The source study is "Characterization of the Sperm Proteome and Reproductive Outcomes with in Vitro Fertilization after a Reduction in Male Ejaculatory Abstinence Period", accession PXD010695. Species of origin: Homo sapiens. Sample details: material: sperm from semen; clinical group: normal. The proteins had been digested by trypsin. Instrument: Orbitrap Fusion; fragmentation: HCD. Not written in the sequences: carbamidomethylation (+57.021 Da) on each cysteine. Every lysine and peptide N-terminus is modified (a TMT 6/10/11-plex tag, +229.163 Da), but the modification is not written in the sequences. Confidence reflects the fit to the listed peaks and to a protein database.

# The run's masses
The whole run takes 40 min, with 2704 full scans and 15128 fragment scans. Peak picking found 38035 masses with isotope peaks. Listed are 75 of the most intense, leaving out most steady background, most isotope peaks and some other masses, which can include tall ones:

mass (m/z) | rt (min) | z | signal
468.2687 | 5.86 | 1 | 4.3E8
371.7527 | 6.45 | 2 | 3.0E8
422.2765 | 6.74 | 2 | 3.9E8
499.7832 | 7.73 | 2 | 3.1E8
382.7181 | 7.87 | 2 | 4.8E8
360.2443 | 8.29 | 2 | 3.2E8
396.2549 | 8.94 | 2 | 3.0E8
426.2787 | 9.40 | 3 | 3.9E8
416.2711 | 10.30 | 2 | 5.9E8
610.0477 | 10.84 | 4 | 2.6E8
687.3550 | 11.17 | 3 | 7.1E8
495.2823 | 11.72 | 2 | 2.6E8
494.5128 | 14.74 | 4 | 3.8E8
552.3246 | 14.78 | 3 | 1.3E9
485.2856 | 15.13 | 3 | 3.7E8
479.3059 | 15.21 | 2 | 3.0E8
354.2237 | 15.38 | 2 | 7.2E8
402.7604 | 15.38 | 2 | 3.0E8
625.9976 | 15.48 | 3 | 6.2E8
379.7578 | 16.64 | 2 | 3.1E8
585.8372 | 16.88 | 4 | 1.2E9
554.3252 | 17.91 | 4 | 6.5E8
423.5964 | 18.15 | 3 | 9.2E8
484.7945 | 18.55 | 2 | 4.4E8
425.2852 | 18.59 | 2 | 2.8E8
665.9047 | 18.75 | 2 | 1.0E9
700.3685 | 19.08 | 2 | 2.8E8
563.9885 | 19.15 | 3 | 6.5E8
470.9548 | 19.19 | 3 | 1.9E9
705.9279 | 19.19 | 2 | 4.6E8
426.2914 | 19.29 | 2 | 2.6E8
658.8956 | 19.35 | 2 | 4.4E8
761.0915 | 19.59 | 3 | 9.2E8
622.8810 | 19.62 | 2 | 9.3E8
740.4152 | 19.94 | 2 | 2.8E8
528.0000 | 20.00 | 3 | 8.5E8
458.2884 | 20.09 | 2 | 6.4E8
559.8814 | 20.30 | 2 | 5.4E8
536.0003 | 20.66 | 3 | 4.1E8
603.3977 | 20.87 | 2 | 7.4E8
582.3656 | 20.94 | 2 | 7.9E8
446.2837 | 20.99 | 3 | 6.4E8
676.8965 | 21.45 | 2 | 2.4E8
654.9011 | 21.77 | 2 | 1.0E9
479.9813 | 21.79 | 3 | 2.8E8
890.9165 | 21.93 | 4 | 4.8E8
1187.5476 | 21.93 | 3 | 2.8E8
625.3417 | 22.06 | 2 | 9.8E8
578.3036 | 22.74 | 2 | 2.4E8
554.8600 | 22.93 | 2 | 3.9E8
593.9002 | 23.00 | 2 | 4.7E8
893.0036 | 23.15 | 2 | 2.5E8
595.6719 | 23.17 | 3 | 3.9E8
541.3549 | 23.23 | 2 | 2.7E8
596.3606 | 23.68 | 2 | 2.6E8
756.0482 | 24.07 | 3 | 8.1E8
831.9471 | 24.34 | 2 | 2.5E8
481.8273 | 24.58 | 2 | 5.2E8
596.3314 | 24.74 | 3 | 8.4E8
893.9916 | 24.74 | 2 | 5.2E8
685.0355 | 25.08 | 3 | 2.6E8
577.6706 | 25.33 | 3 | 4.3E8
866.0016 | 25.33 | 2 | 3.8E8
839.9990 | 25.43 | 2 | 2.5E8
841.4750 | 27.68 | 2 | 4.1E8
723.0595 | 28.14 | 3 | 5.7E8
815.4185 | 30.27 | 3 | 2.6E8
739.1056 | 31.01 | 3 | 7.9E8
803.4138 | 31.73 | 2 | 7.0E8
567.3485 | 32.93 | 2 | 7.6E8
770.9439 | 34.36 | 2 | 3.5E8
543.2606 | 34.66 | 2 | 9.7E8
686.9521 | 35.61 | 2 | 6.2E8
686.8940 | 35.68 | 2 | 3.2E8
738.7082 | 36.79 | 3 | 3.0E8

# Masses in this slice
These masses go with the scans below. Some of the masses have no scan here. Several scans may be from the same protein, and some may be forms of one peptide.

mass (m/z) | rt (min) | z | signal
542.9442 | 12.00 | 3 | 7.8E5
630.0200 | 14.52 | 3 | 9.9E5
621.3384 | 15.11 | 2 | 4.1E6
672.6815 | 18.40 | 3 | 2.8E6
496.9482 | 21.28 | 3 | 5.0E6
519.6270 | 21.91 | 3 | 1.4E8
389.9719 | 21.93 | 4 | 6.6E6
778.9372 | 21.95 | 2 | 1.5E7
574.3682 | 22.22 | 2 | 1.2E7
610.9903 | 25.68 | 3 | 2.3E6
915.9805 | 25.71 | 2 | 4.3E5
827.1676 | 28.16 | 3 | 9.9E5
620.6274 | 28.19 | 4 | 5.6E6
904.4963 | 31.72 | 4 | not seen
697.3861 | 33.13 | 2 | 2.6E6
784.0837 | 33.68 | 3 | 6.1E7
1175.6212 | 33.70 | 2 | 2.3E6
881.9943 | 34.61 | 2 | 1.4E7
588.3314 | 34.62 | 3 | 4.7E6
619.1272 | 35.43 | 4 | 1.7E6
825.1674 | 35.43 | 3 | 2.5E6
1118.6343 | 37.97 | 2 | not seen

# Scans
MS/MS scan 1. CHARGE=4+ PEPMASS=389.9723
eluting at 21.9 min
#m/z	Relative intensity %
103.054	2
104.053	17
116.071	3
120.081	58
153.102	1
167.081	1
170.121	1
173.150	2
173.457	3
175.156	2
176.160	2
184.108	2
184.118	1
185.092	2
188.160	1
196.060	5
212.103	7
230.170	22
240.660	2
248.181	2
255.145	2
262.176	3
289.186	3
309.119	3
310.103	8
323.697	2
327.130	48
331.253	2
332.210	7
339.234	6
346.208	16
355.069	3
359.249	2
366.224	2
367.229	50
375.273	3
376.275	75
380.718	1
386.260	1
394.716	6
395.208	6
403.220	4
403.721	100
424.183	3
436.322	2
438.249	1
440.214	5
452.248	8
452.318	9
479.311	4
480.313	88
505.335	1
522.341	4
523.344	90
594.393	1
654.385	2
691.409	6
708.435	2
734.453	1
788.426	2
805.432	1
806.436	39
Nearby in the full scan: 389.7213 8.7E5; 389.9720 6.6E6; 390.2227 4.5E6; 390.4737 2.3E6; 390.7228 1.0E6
Top candidate: HLPNDPMFK
Assignment confidence: very strong
Fragment matches: 104.053 = immonium M; 120.081 = immonium F; 184.108 = internal PN-28; 184.118 = b1^2+; 212.103 = internal PN; 230.170 = tag ion; 240.660 = b2^2+; 262.176 = y2^2+; 289.186 = b3^2+; 327.130 = internal PND; 339.234 = a1; 346.208 = b4^2+; 359.249 = y1-17; 367.229 = b1; 376.275 = y1; 394.716 = b5-18^2+; 395.208 = b5-17^2+; 403.721 = b5^2+; 424.183 = internal PNDP; 440.214 = internal LPND; 452.248 = b6^2+; 452.318 = a2; 480.313 = b2; 505.335 = y2-18; 523.344 = y2; 654.385 = y3; 691.409 = b4; 788.426 = b5-18; 806.436 = b5

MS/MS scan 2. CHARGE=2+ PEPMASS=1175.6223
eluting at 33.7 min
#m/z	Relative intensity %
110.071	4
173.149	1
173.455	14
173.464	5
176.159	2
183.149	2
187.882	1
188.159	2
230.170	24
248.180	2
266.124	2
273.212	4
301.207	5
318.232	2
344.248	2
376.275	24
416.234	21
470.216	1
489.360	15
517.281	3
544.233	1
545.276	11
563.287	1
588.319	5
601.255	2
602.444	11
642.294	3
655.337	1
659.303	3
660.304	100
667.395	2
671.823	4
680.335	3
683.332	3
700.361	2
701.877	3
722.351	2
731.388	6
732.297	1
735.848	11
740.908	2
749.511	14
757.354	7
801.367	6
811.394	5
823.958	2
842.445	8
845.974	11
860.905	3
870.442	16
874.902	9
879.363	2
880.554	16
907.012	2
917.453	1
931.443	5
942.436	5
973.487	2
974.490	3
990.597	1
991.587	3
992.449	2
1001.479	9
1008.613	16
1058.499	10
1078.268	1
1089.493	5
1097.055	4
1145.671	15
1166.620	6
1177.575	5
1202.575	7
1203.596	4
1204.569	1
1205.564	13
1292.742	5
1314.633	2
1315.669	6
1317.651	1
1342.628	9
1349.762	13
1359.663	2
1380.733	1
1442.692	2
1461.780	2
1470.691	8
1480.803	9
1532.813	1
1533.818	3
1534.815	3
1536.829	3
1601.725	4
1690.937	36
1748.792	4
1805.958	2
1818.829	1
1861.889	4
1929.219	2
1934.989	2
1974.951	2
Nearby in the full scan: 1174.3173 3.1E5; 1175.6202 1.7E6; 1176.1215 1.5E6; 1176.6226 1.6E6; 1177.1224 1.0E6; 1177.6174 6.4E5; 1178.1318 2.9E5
Top candidate: ADEDPIMGFHQMFLLK
Assignment confidence: very strong
Fragment matches: 110.071 = immonium H; 230.170 = tag ion; 266.124 = internal HQ; 273.212 = a1; 301.207 = b1; 376.275 = y1; 416.234 = b2; 470.216 = internal GFHQ; 489.360 = y2; 517.281 = a3; 544.233 = internal FHQM; 545.276 = b3; 602.444 = y3; 642.294 = b4-18; 660.304 = b4; 671.823 = b10^2+; 683.332 = internal PIMGFH; 735.848 = b11^2+; 740.908 = y10^2+; 749.511 = y4; 757.354 = b5; 801.367 = b12^2+; 842.445 = a6; 845.974 = y12^2+; 870.442 = b6; 874.902 = b13^2+; 880.554 = y5; 931.443 = b14^2+; 973.487 = a7; 991.587 = y6-17; 1001.479 = b7; 1008.613 = y6; 1058.499 = b8; 1145.671 = y7; 1166.620 = prec-18^2+; 1177.575 = a9; 1205.564 = b9; 1292.742 = y8; 1314.633 = a10; 1342.628 = b10; 1349.762 = y9; 1442.692 = a11; 1470.691 = b11; 1480.803 = y10; 1601.725 = b12; 1690.937 = y12; 1748.792 = b13; 1805.958 = y13; 1861.889 = b14; 1934.989 = y14; 1974.951 = b15

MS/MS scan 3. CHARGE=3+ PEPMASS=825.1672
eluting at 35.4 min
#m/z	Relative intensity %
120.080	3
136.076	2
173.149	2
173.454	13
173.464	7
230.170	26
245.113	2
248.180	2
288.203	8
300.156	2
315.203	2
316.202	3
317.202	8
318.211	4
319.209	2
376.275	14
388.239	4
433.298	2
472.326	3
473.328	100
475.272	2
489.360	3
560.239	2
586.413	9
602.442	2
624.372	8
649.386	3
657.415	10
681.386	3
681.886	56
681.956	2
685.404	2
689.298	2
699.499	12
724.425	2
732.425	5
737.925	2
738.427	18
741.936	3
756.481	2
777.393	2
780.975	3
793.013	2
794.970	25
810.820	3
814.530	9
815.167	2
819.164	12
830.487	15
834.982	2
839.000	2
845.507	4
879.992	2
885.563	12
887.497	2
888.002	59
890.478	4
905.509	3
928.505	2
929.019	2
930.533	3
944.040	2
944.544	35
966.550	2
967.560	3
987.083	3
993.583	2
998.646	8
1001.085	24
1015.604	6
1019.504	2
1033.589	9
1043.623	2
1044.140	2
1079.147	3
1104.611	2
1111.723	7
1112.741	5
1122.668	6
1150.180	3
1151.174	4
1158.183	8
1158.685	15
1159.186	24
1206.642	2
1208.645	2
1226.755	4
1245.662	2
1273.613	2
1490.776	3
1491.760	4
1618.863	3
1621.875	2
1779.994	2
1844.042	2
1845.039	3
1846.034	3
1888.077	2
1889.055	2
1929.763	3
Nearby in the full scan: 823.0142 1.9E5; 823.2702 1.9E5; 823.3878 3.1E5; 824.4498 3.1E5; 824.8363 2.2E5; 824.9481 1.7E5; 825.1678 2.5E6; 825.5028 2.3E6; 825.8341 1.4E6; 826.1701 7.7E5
Top candidate: SASSTNLKDILADLIPK
Assignment confidence: very strong
Fragment matches: 230.170 = tag ion; 300.156 = internal LAD; 317.202 = b1; 376.275 = y1; 388.239 = b2; 473.328 = y2; 475.272 = b3; 586.413 = y3; 624.372 = b8^2+; 681.886 = b9^2+; 699.499 = y4; 738.427 = b10^2+; 777.393 = b6; 794.970 = b11^2+; 814.530 = y5; 819.164 = prec-18^3+; 830.487 = b12^2+; 885.563 = y6; 888.002 = b13^2+; 890.478 = b7; 944.544 = b14^2+; 998.646 = y7; 1001.085 = b15^2+; 1043.623 = y15^2+; 1079.147 = y16^2+; 1111.723 = y8; 1226.755 = y9; 1888.077 = b14

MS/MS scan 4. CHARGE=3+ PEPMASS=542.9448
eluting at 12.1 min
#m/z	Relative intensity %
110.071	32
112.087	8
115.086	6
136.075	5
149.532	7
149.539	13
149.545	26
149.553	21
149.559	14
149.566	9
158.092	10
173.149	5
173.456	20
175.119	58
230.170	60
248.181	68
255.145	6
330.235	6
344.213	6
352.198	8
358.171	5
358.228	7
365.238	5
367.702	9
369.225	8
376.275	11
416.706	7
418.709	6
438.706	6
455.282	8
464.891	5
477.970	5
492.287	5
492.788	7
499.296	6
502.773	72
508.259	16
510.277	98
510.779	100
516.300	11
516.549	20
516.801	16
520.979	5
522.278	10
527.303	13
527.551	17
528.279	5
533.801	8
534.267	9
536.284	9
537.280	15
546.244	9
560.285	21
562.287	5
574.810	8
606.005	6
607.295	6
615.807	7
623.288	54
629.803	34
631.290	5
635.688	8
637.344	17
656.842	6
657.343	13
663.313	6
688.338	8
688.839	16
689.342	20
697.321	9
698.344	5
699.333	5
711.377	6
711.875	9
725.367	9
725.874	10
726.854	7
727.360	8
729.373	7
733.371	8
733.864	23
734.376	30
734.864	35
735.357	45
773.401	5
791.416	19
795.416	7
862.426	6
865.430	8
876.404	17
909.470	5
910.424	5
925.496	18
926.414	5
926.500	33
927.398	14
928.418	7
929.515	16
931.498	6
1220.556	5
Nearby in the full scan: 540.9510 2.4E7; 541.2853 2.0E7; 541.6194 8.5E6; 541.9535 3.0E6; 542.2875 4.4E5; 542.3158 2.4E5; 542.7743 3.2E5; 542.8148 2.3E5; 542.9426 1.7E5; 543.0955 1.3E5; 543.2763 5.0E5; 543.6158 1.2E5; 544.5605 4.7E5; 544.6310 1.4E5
Top candidate: YDDGRGPPGNPPR
Assignment confidence: very strong
Fragment matches: 112.087 = immonium R-17; 136.075 = immonium Y; 158.092 = y1-17; 175.119 = y1; 230.170 = tag ion; 255.145 = y2-17; 352.198 = y3-17; 365.238 = a1; 367.702 = y7^2+; 369.225 = y3; 418.709 = b5^2+; 438.706 = b6-17^2+; 502.773 = y10^2+; 508.259 = b2; 560.285 = y11^2+; 623.288 = b3; 629.803 = b10^2+; 637.344 = y6; 726.854 = b12^2+; 727.360 = b12^2+ M+1; 791.416 = y8; 876.404 = b6-17

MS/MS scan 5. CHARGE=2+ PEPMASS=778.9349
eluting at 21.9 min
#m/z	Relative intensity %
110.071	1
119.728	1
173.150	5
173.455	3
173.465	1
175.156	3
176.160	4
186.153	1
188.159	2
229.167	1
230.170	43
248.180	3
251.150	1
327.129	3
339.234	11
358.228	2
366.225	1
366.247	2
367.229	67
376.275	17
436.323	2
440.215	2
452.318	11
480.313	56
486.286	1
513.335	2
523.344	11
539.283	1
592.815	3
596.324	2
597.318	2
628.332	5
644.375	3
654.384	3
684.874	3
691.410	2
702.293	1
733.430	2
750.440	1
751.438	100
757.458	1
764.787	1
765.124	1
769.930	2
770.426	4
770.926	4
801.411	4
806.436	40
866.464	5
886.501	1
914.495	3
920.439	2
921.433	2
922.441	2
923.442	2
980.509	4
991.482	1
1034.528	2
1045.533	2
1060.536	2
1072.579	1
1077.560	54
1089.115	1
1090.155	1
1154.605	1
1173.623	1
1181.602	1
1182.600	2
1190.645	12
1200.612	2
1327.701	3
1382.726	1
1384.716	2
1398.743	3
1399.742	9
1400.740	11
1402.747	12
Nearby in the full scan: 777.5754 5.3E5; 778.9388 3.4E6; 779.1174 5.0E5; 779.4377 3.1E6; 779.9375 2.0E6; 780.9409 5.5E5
Same neutral mass as scan 1, in a different charge state and at about the same time. The peaks in common include that scan's b1, b2, b4, b5, y1, y2 and y3.
Top candidate: HLPNDPMFK
Assignment confidence: very strong
Fragment matches: 110.071 = immonium H; 230.170 = tag ion; 327.129 = internal PND; 339.234 = a1; 367.229 = b1; 376.275 = y1; 440.215 = internal LPND; 452.318 = a2; 480.313 = b2; 523.344 = y2; 539.283 = y7^2+; 654.384 = y3; 691.410 = b4; 702.293 = internal PNDPMF; 733.430 = y4-18; 751.438 = y4; 769.930 = prec-18^2+; 770.426 = prec-17^2+; 770.926 = prec-17^2+ M+1; 806.436 = b5; 866.464 = y5; 980.509 = y6; 1034.528 = b7; 1060.536 = y7-17; 1077.560 = y7; 1173.623 = y8-17; 1181.602 = b8; 1182.600 = b8 M+1; 1190.645 = y8

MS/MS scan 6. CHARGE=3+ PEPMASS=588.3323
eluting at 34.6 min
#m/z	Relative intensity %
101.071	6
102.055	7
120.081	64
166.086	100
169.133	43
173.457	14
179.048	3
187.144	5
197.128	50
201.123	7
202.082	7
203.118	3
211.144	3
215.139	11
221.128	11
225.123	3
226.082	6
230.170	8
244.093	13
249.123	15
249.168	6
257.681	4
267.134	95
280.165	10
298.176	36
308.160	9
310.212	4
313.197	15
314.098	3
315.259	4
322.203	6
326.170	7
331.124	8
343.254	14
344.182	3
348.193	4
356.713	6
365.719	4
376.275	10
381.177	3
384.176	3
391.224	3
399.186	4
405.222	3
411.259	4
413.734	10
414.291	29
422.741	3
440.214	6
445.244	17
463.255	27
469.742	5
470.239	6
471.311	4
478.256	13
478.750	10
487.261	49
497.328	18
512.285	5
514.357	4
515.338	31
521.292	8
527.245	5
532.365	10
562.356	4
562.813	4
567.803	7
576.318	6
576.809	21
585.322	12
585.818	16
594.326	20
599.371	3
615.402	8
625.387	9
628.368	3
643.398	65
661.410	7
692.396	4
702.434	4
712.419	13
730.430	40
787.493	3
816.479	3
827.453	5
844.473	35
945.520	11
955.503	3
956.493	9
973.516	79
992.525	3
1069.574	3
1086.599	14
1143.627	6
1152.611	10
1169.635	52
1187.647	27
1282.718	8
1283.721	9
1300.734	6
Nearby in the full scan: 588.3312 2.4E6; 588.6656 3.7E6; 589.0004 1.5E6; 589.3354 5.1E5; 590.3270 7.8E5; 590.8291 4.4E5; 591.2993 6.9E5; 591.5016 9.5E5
Top candidate: LATQSNEITIPVTF
Assignment confidence: very strong
Fragment matches: 101.071 = immonium Q; 102.055 = immonium E; 120.081 = immonium F; 166.086 = y1; 169.133 = internal PV-28; 187.144 = internal IT-28; 197.128 = internal PV; 201.123 = internal VT; 202.082 = internal SN; 211.144 = internal IP; 215.139 = internal IT; 226.082 = internal NE-18; 230.170 = tag ion; 244.093 = internal NE; 249.123 = y2-18; 267.134 = y2; 280.165 = internal PVT-18; 298.176 = internal PVT; 310.212 = internal IPV; 315.259 = a1; 326.170 = internal EIT-18; 331.124 = internal SNE; 343.254 = b1; 344.182 = internal EIT; 348.193 = y3-18; 411.259 = internal TIPV; 414.291 = b2; 445.244 = y4-18; 463.255 = y4; 497.328 = b3-18; 515.338 = b3; 615.402 = a4; 625.387 = b4-18; 643.398 = b4; 702.434 = a5; 712.419 = b5-18; 730.430 = b5; 816.479 = a6; 827.453 = b6-17; 844.473 = b6; 945.520 = a7; 955.503 = b7-18; 956.493 = b7-17; 973.516 = b7; 1069.574 = b8-17; 1086.599 = b8; 1169.635 = b9-18; 1187.647 = b9; 1282.718 = b10-18; 1283.721 = b10-18 M+1; 1300.734 = b10

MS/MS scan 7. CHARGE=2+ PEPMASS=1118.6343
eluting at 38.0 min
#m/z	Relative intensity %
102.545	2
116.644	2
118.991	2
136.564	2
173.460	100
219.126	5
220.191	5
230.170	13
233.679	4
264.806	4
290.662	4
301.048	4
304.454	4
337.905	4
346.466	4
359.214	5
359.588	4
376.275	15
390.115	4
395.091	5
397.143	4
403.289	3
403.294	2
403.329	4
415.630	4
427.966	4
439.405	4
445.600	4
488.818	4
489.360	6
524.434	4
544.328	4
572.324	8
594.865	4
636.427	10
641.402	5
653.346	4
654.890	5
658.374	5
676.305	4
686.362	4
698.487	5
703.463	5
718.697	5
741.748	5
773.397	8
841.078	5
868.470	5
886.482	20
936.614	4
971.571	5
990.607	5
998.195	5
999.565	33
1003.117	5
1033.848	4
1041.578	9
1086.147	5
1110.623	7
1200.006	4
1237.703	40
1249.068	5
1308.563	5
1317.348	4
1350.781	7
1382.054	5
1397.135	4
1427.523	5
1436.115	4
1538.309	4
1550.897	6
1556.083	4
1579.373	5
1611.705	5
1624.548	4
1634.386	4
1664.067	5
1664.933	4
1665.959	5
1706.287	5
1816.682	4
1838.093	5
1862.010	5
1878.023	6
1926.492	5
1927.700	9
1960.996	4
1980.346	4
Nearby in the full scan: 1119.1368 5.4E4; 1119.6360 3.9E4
Top candidate: ENVNSLLPVFEEFLK
Assignment confidence: very strong
Fragment matches: 230.170 = tag ion; 359.214 = b1; 376.275 = y1; 489.360 = y2; 544.328 = a3; 572.324 = b3; 636.427 = y3; 658.374 = a4; 686.362 = b4; 773.397 = b5; 868.470 = b6-18; 886.482 = b6; 971.571 = a7; 999.565 = b7; 1041.578 = y6; 1237.703 = y8; 1350.781 = y9; 1550.897 = y11; 1664.933 = y12

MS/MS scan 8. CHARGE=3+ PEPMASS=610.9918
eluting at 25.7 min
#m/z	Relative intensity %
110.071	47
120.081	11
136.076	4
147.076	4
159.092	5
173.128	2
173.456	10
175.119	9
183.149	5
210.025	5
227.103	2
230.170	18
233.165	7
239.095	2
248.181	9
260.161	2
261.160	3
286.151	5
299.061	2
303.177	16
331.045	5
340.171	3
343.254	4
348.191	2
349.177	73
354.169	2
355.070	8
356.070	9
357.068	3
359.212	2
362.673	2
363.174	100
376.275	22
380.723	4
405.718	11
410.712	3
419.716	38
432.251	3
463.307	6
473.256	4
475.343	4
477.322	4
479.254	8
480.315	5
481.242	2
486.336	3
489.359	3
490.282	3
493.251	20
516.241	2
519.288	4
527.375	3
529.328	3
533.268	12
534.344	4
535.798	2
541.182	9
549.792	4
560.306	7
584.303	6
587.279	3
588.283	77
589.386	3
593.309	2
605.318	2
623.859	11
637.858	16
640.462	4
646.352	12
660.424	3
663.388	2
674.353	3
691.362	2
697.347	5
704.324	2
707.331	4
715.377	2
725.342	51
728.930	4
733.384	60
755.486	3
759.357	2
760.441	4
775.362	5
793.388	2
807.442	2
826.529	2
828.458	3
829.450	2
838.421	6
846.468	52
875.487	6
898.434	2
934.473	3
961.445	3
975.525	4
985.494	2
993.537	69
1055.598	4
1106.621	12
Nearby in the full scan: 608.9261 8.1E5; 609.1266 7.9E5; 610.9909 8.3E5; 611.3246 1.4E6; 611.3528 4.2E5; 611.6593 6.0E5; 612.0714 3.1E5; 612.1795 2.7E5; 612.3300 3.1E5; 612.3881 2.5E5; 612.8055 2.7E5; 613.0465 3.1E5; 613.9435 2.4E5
Top candidate: ENDHLFLSLTEQR
Assignment confidence: very strong
Fragment matches: 110.071 = immonium H; 120.081 = immonium F; 175.119 = y1; 230.170 = tag ion; 233.165 = internal LF-28; 261.160 = internal LF; 286.151 = y2-17; 303.177 = y2; 348.191 = internal FLS; 354.169 = b4-18^2+; 359.212 = b1; 363.174 = b4^2+; 410.712 = b5-18^2+; 419.716 = b5^2+; 473.256 = b2; 493.251 = b6^2+; 516.241 = y4-17; 533.268 = y4; 549.792 = b7^2+; 584.303 = b8-18^2+; 588.283 = b3; 593.309 = b8^2+; 605.318 = prec-17^3+; 646.352 = y5; 691.362 = b10-18^2+; 697.347 = a4; 707.331 = b4-18; 715.377 = y6-18; 725.342 = b4; 733.384 = y6; 828.458 = y7-18; 838.421 = b5; 846.468 = y7; 975.525 = y8-18; 985.494 = b6; 993.537 = y8; 1106.621 = y9

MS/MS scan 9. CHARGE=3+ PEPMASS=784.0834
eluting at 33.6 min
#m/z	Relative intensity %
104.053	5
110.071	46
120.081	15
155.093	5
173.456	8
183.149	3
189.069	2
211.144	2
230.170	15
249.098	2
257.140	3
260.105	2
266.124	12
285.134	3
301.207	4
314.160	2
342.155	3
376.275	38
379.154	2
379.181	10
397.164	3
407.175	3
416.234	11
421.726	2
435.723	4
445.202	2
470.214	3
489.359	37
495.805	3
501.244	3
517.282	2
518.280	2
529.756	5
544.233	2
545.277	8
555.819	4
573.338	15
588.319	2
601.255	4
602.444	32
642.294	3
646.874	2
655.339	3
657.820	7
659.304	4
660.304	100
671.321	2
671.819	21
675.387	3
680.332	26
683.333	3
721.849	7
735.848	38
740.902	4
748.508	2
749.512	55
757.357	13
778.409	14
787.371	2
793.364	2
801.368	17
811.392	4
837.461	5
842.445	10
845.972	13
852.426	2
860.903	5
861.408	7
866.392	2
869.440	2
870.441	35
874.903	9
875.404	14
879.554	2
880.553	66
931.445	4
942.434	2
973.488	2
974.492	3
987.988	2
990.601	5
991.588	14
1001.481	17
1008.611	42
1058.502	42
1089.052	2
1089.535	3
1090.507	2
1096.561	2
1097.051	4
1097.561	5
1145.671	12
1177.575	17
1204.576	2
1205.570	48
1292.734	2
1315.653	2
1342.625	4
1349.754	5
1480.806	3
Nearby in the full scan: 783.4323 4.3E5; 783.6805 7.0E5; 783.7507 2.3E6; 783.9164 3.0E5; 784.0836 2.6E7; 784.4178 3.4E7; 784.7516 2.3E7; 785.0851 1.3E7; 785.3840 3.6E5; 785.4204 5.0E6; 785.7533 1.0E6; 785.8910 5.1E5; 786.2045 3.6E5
The same neutral mass as scan 2, at another charge and at about the same time. The peaks in common include scan 2's y5, y6, y7, y8, y9, y10, y10^2+ and y12^2+.
Top candidate: ADEDPIMGFHQMFLLK
Assignment confidence: very strong
Fragment matches: 104.053 = immonium M; 110.071 = immonium H; 120.081 = immonium F; 183.149 = internal PI-28; 189.069 = internal MG; 211.144 = internal PI; 230.170 = tag ion; 257.140 = internal FH-28; 260.105 = internal QM; 266.124 = internal HQ; 285.134 = internal FH; 301.207 = b1; 342.155 = internal GFH; 376.275 = y1; 397.164 = internal HQM; 407.175 = internal QMF; 416.234 = b2; 470.214 = internal GFHQ; 489.359 = y2; 517.282 = a3; 544.233 = internal FHQM; 545.277 = b3; 573.338 = y7^2+; 602.444 = y3; 642.294 = b4-18; 646.874 = y8^2+; 660.304 = b4; 671.819 = b10^2+; 675.387 = y9^2+; 683.333 = internal PIMGFH; 735.848 = b11^2+; 740.902 = y10^2+; 749.512 = y4; 757.357 = b5; 778.409 = prec-17^3+; 801.368 = b12^2+; 837.461 = y12-17^2+; 842.445 = a6; 845.972 = y12^2+; 852.426 = b6-18; 866.392 = b13-17^2+; 870.441 = b6; 874.903 = b13^2+; 875.404 = b13^2+ M+1; 880.553 = y5; 931.445 = b14^2+; 973.488 = a7; 987.988 = b15^2+; 991.588 = y6-17; 1001.481 = b7; 1008.611 = y6; 1058.502 = b8; 1145.671 = y7; 1177.575 = a9; 1205.570 = b9; 1292.734 = y8; 1342.625 = b10; 1349.754 = y9; 1480.806 = y10

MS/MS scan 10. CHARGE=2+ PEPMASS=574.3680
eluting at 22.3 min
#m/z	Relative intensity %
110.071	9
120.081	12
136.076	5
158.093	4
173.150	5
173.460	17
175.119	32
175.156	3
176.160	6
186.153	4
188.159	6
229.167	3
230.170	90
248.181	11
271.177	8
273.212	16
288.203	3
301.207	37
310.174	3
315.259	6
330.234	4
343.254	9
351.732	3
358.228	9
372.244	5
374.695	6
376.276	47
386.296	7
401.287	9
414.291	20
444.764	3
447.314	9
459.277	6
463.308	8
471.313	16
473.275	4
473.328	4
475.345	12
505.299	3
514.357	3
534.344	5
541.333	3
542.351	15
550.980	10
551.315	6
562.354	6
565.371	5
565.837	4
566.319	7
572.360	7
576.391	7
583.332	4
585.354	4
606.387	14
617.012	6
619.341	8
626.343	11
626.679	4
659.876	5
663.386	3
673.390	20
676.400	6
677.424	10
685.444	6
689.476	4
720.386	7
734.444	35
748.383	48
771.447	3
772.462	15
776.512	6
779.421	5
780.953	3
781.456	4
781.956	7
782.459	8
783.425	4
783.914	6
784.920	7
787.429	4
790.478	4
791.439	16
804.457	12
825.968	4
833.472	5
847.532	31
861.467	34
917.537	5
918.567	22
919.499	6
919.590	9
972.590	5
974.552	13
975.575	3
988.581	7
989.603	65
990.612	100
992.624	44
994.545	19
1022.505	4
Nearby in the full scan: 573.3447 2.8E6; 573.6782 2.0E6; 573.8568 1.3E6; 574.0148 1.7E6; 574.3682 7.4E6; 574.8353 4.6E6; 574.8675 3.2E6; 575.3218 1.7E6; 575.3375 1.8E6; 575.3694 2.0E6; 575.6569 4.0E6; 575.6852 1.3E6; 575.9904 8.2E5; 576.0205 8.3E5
Top candidate: ALGAMVK
Assignment confidence: very strong
Fragment matches: 230.170 = tag ion; 273.212 = a1; 301.207 = b1; 376.276 = y1; 386.296 = a2; 414.291 = b2; 471.313 = b3; 475.345 = y2; 514.357 = a4; 542.351 = b4; 606.387 = y3; 673.390 = b5; 677.424 = y4; 734.444 = y5; 772.462 = b6; 847.532 = y6

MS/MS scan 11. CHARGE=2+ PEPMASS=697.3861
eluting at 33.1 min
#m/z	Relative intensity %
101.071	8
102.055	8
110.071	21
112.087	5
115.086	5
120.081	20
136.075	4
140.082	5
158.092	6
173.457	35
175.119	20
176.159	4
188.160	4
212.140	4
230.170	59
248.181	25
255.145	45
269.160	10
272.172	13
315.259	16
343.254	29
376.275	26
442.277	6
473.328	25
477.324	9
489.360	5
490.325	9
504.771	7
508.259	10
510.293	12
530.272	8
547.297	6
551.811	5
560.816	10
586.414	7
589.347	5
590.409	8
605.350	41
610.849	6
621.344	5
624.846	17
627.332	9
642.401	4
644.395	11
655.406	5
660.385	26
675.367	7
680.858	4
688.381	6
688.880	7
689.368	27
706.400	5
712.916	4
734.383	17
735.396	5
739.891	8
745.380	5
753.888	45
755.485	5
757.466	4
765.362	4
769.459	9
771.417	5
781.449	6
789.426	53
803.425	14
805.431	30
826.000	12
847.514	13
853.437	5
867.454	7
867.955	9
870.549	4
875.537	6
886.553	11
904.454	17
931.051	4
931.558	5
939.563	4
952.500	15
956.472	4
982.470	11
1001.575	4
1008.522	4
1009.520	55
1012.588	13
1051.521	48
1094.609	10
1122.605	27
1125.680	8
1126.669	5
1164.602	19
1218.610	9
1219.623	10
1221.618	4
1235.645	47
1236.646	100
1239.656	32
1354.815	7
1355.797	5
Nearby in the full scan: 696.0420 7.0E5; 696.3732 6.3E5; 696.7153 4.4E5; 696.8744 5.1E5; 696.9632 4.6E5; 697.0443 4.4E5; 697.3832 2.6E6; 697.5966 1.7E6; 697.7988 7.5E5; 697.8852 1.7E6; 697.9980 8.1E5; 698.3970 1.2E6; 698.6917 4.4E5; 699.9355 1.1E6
Top candidate: LFDQ(+0.98)AFGLPR
Assignment confidence: very strong
Fragment matches: 112.087 = immonium R-17; 120.081 = immonium F; 158.092 = y1-17; 175.119 = y1; 230.170 = tag ion; 255.145 = y2-17; 272.172 = y2; 315.259 = a1; 343.254 = b1; 442.277 = y4; 490.325 = b2; 589.347 = y5; 605.350 = b3; 660.385 = y6; 688.381 = prec-18^2+; 688.880 = prec-17^2+; 789.426 = y7; 805.431 = b5; 904.454 = y8; 952.500 = b6; 1009.520 = b7; 1051.521 = y9; 1094.609 = a8; 1122.605 = b8

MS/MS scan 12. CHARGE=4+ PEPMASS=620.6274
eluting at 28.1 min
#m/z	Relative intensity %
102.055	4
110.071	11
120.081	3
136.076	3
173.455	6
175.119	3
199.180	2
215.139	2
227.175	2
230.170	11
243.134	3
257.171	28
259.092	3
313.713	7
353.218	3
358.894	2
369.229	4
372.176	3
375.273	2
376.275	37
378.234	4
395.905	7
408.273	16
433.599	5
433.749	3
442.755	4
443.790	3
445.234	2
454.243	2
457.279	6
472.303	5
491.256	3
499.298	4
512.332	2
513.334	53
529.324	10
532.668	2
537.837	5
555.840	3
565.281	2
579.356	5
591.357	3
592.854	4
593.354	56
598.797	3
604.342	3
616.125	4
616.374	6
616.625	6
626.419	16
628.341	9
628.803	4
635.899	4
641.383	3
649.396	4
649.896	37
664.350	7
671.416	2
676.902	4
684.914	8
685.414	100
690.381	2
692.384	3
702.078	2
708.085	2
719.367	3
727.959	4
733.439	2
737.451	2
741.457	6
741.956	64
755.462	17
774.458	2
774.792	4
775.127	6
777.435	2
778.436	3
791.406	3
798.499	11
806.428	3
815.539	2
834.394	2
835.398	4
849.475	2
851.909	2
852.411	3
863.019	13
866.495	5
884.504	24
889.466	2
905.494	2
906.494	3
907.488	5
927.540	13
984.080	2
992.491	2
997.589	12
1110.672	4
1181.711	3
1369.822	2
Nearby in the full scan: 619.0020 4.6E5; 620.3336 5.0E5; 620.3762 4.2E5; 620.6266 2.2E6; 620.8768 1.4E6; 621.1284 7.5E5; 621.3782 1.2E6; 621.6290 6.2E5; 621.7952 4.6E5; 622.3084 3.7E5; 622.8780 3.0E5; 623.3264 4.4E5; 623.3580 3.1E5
Top candidate: KLDAGNQLALIEELHK
Assignment confidence: very strong
Fragment matches: 102.055 = immonium E; 110.071 = immonium H; 199.180 = internal LI-28; 215.139 = internal IE-28; 227.175 = internal LI; 230.170 = tag ion; 243.134 = internal IE; 257.171 = y2^2+; 259.092 = internal EE; 313.713 = y3^2+; 369.229 = y4-18^2+; 372.176 = internal IEE; 376.275 = y1; 378.234 = y4^2+; 408.273 = b3^2+; 433.749 = y5-18^2+; 442.755 = y5^2+; 443.790 = b4^2+; 472.303 = b5^2+; 499.298 = y6^2+; 513.334 = y2; 529.324 = b6^2+; 555.840 = y7^2+; 591.357 = y8^2+; 593.354 = b7^2+; 616.125 = prec-18^4+; 616.374 = prec-17^4+; 616.625 = prec-17^4+ M+1; 626.419 = y3; 641.383 = b8-17^2+; 649.896 = b8^2+; 676.902 = b9-17^2+; 685.414 = b9^2+; 702.078 = b15^3+; 733.439 = b10-17^2+; 737.451 = y4-18; 741.956 = b10^2+; 755.462 = y4; 798.499 = b11^2+; 815.539 = b3; 863.019 = b12^2+; 866.495 = y5-18; 884.504 = y5; 927.540 = b13^2+; 984.080 = b14^2+; 997.589 = y6; 1110.672 = y7; 1181.711 = y8; 1369.822 = b9

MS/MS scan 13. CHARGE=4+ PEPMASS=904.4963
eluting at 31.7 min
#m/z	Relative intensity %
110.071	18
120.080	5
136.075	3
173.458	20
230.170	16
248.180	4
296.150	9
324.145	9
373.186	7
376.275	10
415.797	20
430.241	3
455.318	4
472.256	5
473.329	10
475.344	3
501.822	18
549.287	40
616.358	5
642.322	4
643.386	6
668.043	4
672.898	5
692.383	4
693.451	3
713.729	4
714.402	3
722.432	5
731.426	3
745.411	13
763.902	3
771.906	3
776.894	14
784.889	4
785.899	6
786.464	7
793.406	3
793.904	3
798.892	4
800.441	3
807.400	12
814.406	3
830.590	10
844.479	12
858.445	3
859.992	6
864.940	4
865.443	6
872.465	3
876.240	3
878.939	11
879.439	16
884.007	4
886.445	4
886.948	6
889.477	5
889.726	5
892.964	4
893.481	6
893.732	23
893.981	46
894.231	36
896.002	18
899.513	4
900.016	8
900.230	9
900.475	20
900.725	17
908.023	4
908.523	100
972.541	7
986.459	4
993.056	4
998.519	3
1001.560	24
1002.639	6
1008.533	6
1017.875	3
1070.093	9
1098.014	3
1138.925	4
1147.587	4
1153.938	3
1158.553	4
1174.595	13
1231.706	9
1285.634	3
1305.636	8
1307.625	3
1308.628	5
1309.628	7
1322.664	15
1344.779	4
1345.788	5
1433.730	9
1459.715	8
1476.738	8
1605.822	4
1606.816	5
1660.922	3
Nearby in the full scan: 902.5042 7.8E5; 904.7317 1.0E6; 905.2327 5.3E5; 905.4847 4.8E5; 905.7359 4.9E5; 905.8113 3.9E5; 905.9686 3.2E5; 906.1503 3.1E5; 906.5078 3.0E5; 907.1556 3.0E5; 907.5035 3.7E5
Top candidate: no peptide assigned

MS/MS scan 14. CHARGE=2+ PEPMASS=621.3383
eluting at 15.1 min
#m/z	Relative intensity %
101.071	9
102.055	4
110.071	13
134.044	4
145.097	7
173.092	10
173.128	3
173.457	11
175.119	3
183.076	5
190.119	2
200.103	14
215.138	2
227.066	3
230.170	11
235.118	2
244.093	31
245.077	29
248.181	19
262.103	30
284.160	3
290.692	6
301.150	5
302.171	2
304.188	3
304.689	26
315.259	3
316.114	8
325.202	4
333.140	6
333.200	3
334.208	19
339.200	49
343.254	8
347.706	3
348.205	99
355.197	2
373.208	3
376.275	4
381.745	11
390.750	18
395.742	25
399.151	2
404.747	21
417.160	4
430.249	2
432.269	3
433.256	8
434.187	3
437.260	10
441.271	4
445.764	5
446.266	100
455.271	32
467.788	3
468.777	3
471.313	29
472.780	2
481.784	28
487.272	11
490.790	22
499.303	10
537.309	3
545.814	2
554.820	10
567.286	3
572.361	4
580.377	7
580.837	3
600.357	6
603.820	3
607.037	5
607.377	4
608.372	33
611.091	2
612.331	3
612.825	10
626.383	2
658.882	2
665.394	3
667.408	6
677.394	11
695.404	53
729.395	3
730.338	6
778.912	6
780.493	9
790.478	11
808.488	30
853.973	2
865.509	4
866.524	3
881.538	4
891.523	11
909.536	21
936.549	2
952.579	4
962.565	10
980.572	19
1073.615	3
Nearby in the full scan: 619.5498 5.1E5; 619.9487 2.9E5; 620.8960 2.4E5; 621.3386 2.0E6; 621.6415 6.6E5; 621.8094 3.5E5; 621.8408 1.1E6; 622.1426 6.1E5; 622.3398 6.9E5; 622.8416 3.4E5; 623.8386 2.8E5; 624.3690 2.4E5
Top candidate: IQHSITAQD
Assignment confidence: very strong
Fragment matches: 101.071 = immonium Q; 110.071 = immonium H; 134.044 = y1; 145.097 = internal TA-28; 173.092 = internal TA; 200.103 = internal AQ; 215.138 = internal IT; 230.170 = tag ion; 244.093 = y2-18; 245.077 = y2-17; 262.103 = y2; 284.160 = internal SIT-18; 301.150 = internal TAQ; 302.171 = internal SIT; 315.259 = a1; 316.114 = y3-17; 333.140 = y3; 339.200 = b4-18^2+; 343.254 = b1; 348.205 = b4^2+; 373.208 = internal SITA; 395.742 = b5-18^2+; 404.747 = b5^2+; 417.160 = y4-17; 434.187 = y4; 446.266 = b6-18^2+; 455.271 = b6^2+; 471.313 = b2; 481.784 = b7-18^2+; 490.790 = b7^2+; 545.814 = b8-18^2+; 554.820 = b8^2+; 580.377 = a3; 608.372 = b3; 612.331 = prec-18^2+; 612.825 = prec-17^2+; 667.408 = a4; 677.394 = b4-18; 695.404 = b4; 780.493 = a5; 790.478 = b5-18; 808.488 = b5; 881.538 = a6; 891.523 = b6-18; 909.536 = b6; 952.579 = a7; 962.565 = b7-18; 980.572 = b7

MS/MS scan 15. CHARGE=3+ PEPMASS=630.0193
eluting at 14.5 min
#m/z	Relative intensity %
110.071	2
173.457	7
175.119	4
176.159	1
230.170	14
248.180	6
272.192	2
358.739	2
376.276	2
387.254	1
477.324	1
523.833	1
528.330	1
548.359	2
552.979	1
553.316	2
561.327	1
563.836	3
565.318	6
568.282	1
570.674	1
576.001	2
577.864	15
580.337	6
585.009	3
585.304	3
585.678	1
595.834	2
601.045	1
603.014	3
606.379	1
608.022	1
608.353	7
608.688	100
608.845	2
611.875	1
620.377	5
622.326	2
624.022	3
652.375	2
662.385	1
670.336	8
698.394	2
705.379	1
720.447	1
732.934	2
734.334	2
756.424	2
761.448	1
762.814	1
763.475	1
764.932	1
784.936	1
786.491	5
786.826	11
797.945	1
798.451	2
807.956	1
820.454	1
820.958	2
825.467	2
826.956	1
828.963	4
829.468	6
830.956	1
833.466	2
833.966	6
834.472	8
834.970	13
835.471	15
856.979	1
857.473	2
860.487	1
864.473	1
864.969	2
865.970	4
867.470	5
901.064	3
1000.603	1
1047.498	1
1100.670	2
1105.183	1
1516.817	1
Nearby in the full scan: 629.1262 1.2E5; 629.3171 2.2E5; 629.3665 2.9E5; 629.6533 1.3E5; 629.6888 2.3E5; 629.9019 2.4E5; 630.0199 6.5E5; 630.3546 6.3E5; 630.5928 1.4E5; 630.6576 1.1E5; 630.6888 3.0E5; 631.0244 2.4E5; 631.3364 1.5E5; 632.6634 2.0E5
Top candidate: M(+15.99)QNDVKLPQGQR
Assignment confidence: strong
Fragment matches: 175.119 = y1; 230.170 = tag ion; 528.330 = y7^2+; 568.282 = y5-17; 577.864 = y8^2+; 595.834 = b6^2+; 608.688 = prec-64^3+; 624.022 = prec-18^3+; 652.375 = b7^2+; 670.336 = b4-64; 698.394 = y6; 734.334 = b4; 756.424 = y11^2+; 764.932 = b9^2+; 784.936 = b10-17^2+; 857.473 = b11^2+

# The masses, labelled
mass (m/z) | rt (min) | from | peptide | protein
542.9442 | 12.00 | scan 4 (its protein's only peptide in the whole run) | YDDGRGPPGNPPR | SELENOK (rests on one peptide)
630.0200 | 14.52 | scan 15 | M(+15.99)QNDVKLPQGQR | SLC25A10
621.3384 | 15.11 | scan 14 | IQHSITAQD | NUTF2
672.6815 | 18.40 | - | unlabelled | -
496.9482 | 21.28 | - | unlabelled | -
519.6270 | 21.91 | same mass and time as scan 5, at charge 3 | HLPNDPMFK | CS
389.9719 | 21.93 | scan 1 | HLPNDPMFK | CS
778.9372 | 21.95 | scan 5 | HLPNDPMFK | CS
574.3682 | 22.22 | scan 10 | ALGAMVK | GCN1
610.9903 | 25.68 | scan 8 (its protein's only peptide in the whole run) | ENDHLFLSLTEQR | CALCOCO2 (rests on one peptide)
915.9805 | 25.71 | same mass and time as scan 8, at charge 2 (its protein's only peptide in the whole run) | ENDHLFLSLTEQR | CALCOCO2 (rests on one peptide)
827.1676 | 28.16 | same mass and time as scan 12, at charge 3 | KLDAGNQLALIEELHK | GCN1
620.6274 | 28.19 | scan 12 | KLDAGNQLALIEELHK | GCN1
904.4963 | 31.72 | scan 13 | unlabelled | -
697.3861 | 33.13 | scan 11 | LFDQ(+0.98)AFGLPR | HSPB1
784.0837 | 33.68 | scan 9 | ADEDPIMGFHQMFLLK | NUTF2
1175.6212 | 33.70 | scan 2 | ADEDPIMGFHQMFLLK | NUTF2
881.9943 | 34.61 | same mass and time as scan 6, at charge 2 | LATQSNEITIPVTF | HSPB1
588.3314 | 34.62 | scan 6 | LATQSNEITIPVTF | HSPB1
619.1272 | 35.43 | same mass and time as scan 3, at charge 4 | SASSTNLKDILADLIPK | CS
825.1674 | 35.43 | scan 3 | SASSTNLKDILADLIPK | CS
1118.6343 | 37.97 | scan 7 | ENVNSLLPVFEEFLK | GCN1

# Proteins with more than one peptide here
- Scans 1, 3 and 5: 2 peptides of Citrate synthase, mitochondrial (CS, O75390). These scans cover residues 27-43 and 367-375 of its 466 residues.
- Scans 2, 9 and 14: 2 peptides of Nuclear transport factor 2 (NUTF2, P61970). These scans cover residues 64-72 and 91-106 of its 127 residues.
- Scans 6 and 11: 2 peptides of Heat shock protein beta-1 (HSPB1, P04792). These scans cover residues 28-37 and 172-185 of its 205 residues.
- Scans 7, 10 and 12: 3 peptides of Stalled ribosome sensor GCN1 (GCN1, Q92616). These scans cover residues 1290-1304, 1680-1686 and 2222-2237 of its 2671 residues.